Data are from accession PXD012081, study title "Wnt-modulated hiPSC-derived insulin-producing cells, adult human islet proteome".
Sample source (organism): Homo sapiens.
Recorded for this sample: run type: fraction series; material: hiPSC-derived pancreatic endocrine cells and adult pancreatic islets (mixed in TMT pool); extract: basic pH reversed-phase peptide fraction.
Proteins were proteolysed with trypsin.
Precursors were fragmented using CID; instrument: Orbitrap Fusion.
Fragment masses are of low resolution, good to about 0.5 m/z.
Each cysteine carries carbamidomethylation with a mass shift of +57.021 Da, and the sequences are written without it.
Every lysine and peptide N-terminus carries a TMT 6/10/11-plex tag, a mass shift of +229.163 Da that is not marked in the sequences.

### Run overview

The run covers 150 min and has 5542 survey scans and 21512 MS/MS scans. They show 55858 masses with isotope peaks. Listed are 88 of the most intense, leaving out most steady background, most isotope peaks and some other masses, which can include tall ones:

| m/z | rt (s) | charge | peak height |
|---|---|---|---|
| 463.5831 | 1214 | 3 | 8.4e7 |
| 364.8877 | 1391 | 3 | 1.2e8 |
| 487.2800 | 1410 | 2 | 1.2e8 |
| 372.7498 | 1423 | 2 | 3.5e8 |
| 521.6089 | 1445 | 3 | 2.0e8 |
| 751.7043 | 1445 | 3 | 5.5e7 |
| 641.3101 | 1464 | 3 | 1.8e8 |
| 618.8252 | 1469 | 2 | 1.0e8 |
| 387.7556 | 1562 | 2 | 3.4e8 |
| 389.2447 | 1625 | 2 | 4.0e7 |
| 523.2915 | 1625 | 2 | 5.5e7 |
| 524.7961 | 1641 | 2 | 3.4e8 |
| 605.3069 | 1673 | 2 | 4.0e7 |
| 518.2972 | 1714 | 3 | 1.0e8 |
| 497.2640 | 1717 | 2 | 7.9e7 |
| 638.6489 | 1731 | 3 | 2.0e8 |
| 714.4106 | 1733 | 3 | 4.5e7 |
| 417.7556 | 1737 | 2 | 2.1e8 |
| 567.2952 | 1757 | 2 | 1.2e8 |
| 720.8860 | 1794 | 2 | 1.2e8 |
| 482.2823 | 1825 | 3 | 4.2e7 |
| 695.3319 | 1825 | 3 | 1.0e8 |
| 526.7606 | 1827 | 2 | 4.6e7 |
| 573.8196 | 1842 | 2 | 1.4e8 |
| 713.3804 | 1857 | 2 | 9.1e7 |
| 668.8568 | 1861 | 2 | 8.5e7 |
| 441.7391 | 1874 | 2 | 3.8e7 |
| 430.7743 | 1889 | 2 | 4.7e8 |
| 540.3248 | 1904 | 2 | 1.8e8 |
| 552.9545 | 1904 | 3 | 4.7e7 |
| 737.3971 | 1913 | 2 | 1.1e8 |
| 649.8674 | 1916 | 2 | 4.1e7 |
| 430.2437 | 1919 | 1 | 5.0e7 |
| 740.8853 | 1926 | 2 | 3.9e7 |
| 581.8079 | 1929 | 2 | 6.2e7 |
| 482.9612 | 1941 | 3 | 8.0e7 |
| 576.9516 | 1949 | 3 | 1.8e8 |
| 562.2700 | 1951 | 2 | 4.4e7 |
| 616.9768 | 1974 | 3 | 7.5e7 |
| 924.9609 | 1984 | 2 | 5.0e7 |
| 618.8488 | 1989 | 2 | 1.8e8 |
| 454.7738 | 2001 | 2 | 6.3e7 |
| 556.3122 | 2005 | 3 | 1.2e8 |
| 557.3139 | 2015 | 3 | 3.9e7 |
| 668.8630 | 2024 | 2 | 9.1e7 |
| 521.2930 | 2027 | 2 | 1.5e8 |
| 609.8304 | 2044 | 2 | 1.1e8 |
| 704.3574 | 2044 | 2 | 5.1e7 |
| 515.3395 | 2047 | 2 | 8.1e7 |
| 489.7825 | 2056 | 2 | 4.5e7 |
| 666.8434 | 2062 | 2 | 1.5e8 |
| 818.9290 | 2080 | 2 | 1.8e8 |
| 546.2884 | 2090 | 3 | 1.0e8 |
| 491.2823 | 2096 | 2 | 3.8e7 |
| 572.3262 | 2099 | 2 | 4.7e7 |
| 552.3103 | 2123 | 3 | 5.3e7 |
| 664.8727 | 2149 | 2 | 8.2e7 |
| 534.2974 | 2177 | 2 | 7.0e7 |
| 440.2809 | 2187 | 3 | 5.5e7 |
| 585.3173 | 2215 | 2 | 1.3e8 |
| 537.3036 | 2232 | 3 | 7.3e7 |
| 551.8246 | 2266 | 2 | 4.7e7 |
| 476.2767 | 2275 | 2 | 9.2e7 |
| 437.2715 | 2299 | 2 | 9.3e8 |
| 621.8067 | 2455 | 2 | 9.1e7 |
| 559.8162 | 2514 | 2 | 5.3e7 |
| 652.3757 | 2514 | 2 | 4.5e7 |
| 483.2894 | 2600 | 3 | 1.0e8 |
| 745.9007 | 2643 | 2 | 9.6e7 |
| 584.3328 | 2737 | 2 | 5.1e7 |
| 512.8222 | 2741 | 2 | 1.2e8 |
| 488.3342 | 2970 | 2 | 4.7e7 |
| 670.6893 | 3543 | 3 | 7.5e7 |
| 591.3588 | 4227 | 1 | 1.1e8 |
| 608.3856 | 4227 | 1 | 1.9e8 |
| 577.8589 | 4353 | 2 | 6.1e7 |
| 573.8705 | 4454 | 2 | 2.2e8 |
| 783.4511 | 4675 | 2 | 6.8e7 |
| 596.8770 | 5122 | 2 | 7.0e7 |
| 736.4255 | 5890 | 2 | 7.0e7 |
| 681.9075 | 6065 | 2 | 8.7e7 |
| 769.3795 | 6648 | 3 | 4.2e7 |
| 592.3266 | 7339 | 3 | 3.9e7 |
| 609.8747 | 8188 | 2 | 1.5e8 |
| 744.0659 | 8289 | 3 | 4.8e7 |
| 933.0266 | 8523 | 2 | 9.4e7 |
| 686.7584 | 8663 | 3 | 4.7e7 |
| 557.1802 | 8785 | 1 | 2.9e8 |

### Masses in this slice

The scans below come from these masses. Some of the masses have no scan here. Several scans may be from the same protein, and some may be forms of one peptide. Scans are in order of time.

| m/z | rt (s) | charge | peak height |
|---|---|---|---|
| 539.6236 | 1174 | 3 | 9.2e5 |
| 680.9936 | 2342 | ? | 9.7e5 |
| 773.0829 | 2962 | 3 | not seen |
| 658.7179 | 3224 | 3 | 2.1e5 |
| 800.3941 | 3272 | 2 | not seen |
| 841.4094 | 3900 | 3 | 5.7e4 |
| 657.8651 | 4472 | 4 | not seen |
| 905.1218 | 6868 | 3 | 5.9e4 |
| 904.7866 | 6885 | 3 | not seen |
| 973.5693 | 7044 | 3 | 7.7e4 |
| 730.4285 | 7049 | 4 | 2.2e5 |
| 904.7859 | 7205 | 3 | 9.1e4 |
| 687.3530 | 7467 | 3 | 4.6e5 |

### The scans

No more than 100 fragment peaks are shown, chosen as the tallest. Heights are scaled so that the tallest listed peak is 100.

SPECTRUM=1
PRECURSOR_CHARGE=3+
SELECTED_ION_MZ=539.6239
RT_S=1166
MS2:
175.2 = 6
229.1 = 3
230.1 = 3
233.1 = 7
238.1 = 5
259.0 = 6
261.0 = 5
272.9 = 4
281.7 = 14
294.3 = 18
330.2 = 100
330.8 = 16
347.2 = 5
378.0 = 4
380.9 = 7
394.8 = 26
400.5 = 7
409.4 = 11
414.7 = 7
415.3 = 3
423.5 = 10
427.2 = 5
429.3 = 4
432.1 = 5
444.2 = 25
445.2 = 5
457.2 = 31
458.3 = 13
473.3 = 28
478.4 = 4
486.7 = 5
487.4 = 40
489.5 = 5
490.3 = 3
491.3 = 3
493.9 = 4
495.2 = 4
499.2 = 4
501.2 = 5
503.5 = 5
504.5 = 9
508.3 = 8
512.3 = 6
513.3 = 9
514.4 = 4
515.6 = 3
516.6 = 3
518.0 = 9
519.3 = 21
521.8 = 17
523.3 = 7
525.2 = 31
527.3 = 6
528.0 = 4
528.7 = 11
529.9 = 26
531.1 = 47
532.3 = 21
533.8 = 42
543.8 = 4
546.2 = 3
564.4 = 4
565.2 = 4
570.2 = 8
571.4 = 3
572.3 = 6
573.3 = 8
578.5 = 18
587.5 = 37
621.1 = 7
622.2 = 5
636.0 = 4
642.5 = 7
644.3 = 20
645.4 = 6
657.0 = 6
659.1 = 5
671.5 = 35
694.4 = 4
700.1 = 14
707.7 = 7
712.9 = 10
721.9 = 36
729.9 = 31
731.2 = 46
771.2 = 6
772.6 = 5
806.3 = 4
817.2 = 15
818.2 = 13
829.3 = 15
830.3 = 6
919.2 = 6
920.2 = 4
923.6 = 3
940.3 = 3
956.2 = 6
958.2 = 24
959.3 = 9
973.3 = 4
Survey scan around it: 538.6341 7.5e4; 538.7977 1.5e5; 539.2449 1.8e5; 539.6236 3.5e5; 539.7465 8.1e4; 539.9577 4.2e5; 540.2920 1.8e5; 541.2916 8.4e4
Candidate: ARSDEGQLSPATR (0.99)
Annotated peaks:
b4++	330.2
y5+	531.1
prec-H2O+++	533.8
b7++	487.4
b9++	587.5
b12++	721.9
b11++	671.5
b2+	457.2
b5++	394.8
y4+	444.2
y9+	958.2
y6+	644.3
y8+	829.3
b2+ iso1	458.3
b12-H2O++	712.9
b6++	423.5
y9+ iso1	959.3
y6+ iso1	645.4
y8+ iso1	830.3
y4+ iso1	445.2
y3+	347.2
b7+	973.3

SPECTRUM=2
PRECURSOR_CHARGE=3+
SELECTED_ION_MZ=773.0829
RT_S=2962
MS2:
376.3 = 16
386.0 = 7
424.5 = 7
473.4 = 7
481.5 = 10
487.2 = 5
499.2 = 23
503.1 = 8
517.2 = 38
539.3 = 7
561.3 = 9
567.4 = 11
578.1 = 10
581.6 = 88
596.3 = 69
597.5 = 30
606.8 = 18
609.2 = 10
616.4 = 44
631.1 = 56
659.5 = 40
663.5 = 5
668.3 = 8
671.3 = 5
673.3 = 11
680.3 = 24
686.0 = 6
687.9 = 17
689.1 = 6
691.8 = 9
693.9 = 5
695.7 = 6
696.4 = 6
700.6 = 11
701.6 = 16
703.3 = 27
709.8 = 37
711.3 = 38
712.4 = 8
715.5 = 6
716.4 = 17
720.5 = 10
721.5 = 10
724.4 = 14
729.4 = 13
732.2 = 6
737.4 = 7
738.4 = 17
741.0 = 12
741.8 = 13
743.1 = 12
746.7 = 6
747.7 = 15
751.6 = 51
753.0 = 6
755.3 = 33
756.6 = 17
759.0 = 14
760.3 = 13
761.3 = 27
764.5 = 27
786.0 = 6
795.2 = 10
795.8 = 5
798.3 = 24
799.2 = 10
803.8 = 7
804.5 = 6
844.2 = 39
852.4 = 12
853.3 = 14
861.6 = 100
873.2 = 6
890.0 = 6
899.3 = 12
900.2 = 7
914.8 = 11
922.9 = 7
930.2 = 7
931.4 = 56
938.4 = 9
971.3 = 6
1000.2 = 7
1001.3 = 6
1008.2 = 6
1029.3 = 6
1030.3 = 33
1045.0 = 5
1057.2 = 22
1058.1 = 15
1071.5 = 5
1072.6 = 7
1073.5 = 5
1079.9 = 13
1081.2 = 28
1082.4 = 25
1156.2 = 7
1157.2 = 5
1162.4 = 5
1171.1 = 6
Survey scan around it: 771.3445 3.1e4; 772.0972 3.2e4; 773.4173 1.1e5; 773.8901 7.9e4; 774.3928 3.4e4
Candidate: MKENAEVGTTSN(+0.98)GYK (0.99)
Annotated peaks:
b12++	861.6
b6++	581.6
y3+	596.3
b7++	631.1
b10-H2O++	751.6
b8++	659.5
y4+	711.3
b5++	517.2
b9++	709.8
y3+ iso1	597.5
y5+	798.3
y1+	376.3
b10++	760.3
y6+	899.3
y5+ iso1	799.2
y4+ iso1	712.4
y2+	539.3
y6+ iso1	900.2
b13++	890.0

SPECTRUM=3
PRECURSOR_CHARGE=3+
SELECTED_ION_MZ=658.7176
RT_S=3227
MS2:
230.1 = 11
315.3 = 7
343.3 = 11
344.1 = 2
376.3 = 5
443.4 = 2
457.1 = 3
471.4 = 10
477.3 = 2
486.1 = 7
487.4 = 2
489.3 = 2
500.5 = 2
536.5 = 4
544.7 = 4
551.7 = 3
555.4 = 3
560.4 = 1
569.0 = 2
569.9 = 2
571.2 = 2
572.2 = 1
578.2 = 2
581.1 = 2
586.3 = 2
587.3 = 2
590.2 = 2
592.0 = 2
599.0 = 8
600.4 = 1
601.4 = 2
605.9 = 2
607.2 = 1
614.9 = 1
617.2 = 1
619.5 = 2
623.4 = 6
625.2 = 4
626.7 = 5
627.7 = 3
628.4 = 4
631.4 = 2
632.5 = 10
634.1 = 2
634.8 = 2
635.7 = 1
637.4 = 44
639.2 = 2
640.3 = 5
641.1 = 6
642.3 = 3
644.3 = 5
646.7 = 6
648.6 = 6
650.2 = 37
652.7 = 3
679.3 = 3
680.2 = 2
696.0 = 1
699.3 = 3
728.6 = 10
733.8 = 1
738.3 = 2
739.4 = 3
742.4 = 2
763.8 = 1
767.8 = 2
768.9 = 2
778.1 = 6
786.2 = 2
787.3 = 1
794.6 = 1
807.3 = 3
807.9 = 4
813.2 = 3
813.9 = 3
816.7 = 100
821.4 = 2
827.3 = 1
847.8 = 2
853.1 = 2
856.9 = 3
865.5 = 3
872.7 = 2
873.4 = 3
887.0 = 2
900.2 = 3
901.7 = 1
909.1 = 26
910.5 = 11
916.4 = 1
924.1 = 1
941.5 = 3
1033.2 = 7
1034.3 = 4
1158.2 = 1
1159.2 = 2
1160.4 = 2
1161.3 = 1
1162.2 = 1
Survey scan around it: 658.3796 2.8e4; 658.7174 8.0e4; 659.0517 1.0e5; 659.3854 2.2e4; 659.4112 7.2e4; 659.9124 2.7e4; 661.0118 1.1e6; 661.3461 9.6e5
Candidate: LPGSKPASVTSAASSR (0.99)
Annotated peaks:
y15++	816.7
b1+	343.3
b5++	471.4
y11+	1033.2
y11+ iso1	1034.3
b14++	856.9
b15++	900.2
y7+	679.3
y13++	739.4
b5+	941.5
b11++	742.4
y14++	767.8
y7+ iso1	680.2

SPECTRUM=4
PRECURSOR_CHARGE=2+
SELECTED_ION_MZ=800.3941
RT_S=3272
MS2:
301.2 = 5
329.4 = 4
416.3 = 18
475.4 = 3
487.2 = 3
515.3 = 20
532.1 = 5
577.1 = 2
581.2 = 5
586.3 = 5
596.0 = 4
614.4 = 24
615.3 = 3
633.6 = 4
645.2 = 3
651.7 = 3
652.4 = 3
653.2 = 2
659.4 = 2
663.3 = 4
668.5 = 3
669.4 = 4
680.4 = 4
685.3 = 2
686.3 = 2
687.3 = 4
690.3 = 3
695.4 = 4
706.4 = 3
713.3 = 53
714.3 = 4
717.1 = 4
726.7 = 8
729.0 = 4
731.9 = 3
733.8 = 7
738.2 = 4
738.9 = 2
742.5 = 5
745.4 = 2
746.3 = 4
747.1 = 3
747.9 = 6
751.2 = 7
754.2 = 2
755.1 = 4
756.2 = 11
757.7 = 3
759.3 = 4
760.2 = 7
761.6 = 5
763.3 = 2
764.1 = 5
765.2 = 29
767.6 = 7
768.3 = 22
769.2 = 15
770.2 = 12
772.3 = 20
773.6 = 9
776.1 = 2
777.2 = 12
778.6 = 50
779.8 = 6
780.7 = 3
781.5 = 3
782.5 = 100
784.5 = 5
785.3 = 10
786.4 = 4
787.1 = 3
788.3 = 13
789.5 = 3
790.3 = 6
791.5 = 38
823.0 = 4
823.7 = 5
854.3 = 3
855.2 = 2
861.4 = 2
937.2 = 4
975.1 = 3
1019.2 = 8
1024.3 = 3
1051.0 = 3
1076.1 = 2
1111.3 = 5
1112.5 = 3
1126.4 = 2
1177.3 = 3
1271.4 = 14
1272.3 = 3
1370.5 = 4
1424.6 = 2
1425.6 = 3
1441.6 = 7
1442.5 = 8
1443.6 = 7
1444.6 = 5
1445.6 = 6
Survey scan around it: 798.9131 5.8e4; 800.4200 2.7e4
Candidate: VCSSCPVGTFTR (0.90)
Annotated peaks:
prec-H2O++	791.5
y11+	1271.4
y7+	777.2
b7+	1019.2
y7-NH3+	760.2
y10+	1111.3
a1+	301.2
y5+	581.2
y8+	937.2
y7-H2O+	759.3
y9+	1024.3
b9+	1177.3
b4-H2O+	645.2
b11+	1425.6
y11+ iso1	1272.3

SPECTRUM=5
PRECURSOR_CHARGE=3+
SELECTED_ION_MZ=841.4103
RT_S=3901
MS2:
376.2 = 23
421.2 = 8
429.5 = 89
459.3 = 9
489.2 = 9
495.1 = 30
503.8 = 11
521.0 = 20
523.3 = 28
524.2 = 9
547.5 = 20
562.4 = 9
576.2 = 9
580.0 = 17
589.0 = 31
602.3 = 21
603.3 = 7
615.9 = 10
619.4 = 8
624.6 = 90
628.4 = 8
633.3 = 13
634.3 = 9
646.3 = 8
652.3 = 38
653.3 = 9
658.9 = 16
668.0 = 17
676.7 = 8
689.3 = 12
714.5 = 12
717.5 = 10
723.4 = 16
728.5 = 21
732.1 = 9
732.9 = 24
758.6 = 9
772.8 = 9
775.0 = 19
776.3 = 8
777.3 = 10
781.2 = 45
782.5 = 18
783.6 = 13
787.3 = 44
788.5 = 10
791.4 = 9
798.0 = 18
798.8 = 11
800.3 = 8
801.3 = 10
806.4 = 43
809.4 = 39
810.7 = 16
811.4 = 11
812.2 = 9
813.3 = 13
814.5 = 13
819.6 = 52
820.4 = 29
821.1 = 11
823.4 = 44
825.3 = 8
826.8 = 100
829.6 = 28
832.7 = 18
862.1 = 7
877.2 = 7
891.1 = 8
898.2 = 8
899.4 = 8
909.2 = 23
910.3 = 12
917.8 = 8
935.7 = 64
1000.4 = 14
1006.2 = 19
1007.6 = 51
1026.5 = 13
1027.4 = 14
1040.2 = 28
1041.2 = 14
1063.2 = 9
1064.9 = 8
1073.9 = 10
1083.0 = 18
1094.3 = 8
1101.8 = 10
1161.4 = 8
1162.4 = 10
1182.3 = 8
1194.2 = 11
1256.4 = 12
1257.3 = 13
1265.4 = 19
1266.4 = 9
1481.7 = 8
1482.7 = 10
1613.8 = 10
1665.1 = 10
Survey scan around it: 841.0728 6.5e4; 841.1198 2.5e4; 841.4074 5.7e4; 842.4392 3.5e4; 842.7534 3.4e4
Candidate: SATLSSTESTASEMQEEM(+15.99)K as its M+1 isotope (0.98)
Annotated peaks:
b11-H2O++	624.6
b16++	935.7
y4+	781.2
y3+	652.3
b10-H2O++	589.0
y2+	523.3
y1+	376.2
b4+	602.3
b9++	547.5
b14-H2O++	798.0
b11++	633.3
b5+	689.3
b18++	1073.9
b3+	489.2
y2+ iso1	524.2
y3+ iso1	653.3
y11++	758.6
b12++	676.7
b13+	1481.7
b6+	776.3
b15-H2O++	862.1
b4+ iso1	603.3

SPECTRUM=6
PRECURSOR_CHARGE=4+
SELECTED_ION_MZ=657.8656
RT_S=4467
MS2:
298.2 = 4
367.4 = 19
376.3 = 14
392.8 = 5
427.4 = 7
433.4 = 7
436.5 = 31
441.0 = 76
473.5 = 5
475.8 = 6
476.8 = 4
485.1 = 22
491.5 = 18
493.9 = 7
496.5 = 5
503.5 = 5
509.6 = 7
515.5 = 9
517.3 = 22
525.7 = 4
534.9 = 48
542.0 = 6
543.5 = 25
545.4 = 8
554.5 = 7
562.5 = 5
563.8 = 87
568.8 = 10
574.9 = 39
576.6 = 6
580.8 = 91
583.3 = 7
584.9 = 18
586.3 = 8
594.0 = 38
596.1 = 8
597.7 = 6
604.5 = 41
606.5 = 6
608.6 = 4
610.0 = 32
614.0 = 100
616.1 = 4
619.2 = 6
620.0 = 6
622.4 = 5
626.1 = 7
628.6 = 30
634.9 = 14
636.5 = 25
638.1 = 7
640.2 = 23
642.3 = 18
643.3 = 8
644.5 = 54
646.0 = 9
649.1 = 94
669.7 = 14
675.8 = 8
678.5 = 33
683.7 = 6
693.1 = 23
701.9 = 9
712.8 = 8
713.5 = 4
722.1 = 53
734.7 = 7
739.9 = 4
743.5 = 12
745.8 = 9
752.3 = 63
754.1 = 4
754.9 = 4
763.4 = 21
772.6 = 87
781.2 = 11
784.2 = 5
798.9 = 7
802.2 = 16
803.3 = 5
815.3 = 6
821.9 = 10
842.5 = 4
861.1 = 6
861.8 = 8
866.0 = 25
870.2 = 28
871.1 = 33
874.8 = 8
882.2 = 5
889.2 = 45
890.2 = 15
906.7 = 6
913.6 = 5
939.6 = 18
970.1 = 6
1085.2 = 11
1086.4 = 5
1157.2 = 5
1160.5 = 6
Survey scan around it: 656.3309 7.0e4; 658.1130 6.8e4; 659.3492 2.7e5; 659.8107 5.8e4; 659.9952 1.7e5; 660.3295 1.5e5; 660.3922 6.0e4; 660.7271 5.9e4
Candidate: SAESPTSPVTSETGSTFKK (0.99)
Annotated peaks:
y7++	614.0
y12+++	580.8
y10++	772.6
y3++	441.0
b13++	752.3
y9++	722.1
b4+	604.5
b10++	594.0
y8++	678.5
y13+++	610.0
b11-H2O++	628.6
b9++	543.5
b16-H2O++	866.0
b12-H2O++	693.1
b3+	517.3
y10-H2O++	763.4
y2++	367.4
y4++	491.5
b10-H2O++	584.9
b17-H2O++	939.6
y1+	376.3
b13-H2O++	743.5
b14++	781.2
y11++	821.9
y10+++	515.5
b12++	701.9
b4-H2O+	586.3

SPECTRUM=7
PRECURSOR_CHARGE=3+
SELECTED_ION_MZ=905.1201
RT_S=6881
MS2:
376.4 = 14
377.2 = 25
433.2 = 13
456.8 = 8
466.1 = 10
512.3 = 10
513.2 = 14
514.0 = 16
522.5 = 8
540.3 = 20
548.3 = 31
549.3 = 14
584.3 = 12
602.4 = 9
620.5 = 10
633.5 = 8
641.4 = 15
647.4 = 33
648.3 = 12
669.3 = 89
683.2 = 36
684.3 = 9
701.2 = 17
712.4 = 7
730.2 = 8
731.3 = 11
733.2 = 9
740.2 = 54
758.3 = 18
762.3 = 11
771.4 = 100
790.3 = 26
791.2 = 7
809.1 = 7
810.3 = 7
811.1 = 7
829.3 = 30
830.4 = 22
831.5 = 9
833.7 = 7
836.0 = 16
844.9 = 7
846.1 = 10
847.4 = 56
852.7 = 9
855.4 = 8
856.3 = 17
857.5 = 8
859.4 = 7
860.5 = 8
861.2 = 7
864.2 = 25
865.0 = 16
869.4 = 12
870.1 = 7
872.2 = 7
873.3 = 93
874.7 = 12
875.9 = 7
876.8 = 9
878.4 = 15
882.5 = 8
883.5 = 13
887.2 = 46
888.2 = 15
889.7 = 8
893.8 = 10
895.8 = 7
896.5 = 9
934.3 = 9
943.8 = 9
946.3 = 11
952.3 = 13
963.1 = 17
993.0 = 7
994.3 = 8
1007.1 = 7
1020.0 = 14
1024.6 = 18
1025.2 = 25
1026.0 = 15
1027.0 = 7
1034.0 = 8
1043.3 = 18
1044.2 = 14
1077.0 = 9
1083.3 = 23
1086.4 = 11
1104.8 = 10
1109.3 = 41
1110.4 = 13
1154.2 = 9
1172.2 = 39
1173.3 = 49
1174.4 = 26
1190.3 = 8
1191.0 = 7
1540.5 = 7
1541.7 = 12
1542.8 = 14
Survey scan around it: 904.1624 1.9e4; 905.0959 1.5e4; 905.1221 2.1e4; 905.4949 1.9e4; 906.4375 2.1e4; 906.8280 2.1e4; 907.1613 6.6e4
Candidate: no peptide assigned

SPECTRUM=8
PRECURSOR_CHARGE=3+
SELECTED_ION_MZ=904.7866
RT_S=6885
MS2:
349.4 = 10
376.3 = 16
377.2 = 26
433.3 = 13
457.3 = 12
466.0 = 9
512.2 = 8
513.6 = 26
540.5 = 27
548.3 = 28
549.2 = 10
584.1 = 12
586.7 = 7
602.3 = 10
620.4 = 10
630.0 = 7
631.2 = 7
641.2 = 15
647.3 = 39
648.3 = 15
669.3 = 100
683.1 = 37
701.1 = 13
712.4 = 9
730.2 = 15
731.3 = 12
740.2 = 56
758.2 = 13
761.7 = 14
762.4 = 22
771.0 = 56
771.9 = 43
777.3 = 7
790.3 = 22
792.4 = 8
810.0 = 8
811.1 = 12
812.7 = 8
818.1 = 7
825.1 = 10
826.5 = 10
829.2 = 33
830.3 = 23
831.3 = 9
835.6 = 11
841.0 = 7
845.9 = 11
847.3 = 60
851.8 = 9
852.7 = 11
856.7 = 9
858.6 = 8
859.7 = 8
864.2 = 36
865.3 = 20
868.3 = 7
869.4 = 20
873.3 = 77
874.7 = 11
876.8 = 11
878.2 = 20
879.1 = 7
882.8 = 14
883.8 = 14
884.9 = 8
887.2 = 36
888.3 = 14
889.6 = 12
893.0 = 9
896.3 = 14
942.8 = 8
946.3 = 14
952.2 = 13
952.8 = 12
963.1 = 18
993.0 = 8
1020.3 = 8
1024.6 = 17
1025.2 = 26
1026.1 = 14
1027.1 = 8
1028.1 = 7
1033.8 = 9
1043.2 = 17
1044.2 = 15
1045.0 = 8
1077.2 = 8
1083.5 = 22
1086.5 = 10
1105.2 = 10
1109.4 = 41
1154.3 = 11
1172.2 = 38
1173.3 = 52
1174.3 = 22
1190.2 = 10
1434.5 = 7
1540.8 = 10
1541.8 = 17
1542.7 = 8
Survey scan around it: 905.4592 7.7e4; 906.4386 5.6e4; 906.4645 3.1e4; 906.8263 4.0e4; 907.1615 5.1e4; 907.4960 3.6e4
Candidate: GGSEAVVTLEPCEGADTYVN(+0.98)GK (0.98)
Annotated peaks:
y12++	771.0
y4+	647.3
b7+	829.2
y3+	548.3
b18-H2O++	1024.6
y1+	376.3
y4+ iso1	648.3
b6+	730.2
b17++	952.2
y2+	433.3
y9+	1154.3
y3+ iso1	549.2
y18++	1077.2
y5-H2O+	792.4
b5+	631.2
b10++	586.7

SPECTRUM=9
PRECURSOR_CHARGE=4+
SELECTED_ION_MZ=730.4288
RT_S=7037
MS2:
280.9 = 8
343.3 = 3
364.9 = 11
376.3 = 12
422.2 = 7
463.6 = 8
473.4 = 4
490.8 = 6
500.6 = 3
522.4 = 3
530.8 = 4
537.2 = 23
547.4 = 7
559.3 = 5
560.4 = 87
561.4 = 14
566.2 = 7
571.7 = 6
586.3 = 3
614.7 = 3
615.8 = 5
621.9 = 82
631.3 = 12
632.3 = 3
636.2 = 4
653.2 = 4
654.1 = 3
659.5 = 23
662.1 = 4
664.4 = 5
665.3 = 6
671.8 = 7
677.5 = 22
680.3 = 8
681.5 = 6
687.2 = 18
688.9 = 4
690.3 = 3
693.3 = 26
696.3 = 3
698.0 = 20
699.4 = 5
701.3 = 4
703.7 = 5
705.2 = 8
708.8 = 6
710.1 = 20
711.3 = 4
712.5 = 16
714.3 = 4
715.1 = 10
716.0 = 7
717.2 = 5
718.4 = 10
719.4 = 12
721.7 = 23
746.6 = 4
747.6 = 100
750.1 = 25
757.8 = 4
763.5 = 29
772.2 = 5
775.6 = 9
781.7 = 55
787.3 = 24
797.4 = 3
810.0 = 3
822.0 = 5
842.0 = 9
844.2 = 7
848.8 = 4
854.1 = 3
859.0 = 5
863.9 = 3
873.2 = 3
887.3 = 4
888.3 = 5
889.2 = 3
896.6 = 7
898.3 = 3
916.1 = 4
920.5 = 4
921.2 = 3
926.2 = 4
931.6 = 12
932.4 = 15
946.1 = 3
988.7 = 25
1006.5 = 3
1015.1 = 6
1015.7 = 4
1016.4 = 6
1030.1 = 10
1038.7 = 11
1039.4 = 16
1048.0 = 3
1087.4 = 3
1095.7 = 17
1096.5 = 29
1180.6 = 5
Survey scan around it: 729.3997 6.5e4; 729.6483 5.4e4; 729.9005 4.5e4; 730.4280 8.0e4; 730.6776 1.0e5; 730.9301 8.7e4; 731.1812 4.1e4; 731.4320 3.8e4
Candidate: LPTSSKPPGAVPSNALTNPAPSK (0.99)
Annotated peaks:
b11++	747.6
y3+	560.4
b18++	1096.5
b16++	988.7
b6++	537.2
b10++	698.0
b17++	1039.4
b15++	932.4
y3+ iso1	561.4
y1+	376.3
y4+	631.3
y5++	364.9
y8-H2O+	1038.7
b17-H2O++	1030.1
y3++	280.9
y4+ iso1	632.3
b1+	343.3

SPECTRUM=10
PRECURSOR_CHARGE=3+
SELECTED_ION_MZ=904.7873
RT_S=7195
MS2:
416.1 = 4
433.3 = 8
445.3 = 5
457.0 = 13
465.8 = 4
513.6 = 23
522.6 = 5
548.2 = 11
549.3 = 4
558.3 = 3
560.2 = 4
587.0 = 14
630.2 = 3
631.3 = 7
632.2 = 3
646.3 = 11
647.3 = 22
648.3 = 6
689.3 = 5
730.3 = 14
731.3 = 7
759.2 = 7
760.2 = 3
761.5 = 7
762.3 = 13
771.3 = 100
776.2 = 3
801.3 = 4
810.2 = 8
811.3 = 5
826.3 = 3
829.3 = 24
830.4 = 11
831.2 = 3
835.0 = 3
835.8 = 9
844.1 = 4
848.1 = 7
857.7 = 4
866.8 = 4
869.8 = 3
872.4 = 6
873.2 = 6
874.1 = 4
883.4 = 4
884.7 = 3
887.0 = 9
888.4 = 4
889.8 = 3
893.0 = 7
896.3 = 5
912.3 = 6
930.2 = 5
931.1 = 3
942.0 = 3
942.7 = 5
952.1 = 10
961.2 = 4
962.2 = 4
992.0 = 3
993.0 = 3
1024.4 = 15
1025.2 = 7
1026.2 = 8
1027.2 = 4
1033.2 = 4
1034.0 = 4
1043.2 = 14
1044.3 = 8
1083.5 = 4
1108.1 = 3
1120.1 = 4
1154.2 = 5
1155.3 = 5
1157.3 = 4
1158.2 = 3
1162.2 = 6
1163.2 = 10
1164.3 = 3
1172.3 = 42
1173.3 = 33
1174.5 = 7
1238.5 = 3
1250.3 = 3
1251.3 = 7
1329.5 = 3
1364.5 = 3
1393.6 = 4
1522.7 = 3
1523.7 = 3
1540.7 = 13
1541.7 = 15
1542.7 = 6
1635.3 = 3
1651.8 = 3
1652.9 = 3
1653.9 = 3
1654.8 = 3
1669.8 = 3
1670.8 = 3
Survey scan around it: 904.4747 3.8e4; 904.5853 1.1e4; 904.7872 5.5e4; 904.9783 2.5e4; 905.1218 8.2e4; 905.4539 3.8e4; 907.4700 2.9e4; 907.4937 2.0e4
The same precursor as scan 8, but 5 min later. Shared peaks include that scan's b6+, b7+, b10++, b17++, y2+, y3+, y4+ and y12++.
Candidate: GGSEAVVTLEPCEGADTYVN(+0.98)GK (0.98)
Annotated peaks:
y12++	771.3
b10+	1172.3
b10+ iso1	1173.3
b7+	829.3
y7++	513.6
y4+	647.3
b18-H2O++	1024.4
b10++	587.0
b6+	730.3
y12-NH3++ or y12-H2O++	762.3
y12+ or b13-H2O+	1540.7
y3+	548.2
b7+ iso1	830.4
b17++	952.1
y13++	835.8
y2+	433.3
y5+	810.2
b6+ iso1	731.3
b5+	631.3
y4+ iso1	648.3
b4+	560.2
y16++	992.0
b5+ iso1	632.2

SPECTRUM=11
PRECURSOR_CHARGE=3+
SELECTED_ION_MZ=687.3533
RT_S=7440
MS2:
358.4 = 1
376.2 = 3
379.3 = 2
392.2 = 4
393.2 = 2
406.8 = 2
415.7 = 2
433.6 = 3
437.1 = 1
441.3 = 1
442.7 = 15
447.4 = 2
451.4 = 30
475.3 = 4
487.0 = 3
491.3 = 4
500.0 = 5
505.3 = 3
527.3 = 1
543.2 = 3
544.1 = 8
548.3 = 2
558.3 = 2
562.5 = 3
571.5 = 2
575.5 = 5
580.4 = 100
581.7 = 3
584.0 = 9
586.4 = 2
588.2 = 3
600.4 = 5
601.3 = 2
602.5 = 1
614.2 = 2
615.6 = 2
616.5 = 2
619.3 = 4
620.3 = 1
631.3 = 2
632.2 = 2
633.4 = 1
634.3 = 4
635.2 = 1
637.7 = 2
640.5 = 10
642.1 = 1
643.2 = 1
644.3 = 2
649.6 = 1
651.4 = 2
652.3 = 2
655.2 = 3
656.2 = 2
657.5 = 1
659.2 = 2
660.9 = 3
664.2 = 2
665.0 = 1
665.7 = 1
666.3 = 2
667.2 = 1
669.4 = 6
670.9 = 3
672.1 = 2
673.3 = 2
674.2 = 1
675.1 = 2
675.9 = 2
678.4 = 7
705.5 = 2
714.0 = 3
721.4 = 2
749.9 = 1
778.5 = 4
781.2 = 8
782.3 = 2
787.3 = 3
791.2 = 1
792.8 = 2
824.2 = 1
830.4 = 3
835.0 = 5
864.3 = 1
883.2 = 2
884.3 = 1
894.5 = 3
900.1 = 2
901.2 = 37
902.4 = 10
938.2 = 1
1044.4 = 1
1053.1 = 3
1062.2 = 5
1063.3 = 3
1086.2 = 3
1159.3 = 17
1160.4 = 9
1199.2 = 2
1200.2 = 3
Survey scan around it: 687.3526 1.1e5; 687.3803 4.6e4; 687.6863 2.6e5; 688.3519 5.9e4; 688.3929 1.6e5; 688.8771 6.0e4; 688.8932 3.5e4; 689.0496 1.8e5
Candidate: SSASGPNAPPALFELCGR (0.99)
Annotated peaks:
y10++	580.4
b8+	901.2
b8++	451.4
y10+	1159.3
b8+ iso1	902.4
b12++	640.5
b11++	584.0
y10+ iso1	1160.4
b4-H2O+	544.1
y6+	781.2
b15++	835.0
b5+	619.3
y5+	634.3
b3+	475.3
y3+	392.2
b13++	714.0
b7+	830.4
y4+	505.3
y7+	894.5
y13++	721.4
y6+ iso1	782.3
y5+ iso1	635.2
b5+ iso1	620.3

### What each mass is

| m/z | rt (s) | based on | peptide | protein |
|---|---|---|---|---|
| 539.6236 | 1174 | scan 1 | ARSDEGQLSPATR | PLEC |
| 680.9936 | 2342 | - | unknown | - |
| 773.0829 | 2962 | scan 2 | MKENAEVGTTSN(+0.98)GYK | DSC2 |
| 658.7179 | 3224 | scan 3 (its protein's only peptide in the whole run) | LPGSKPASVTSAASSR | USP31 (rests on one peptide) |
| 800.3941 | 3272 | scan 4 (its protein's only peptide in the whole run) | VCSSCPVGTFTR | TNFRSF21 (rests on one peptide) |
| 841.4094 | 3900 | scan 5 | SATLSSTESTASEMQEEM(+15.99)K as its M+1 isotope | AKAP12 |
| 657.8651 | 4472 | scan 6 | SAESPTSPVTSETGSTFKK | AKAP12 |
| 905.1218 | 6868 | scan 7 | unknown | - |
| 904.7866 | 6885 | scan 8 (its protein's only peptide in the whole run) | GGSEAVVTLEPCEGADTYVN(+0.98)GK | KIF1A (rests on one peptide) |
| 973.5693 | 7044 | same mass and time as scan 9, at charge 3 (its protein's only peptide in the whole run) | LPTSSKPPGAVPSNALTNPAPSK | MAVS (rests on one peptide) |
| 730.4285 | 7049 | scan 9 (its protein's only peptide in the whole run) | LPTSSKPPGAVPSNALTNPAPSK | MAVS (rests on one peptide) |
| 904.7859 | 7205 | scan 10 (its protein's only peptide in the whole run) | GGSEAVVTLEPCEGADTYVN(+0.98)GK | KIF1A (rests on one peptide) |
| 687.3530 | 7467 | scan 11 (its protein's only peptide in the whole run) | SSASGPNAPPALFELCGR | LRRC41 (rests on one peptide) |

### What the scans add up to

- Scans 5 and 6: 2 peptides of A-kinase anchor protein 12 (AKAP12, Q02952). These scans cover residues 280-298 and 640-658 of its 1782 residues.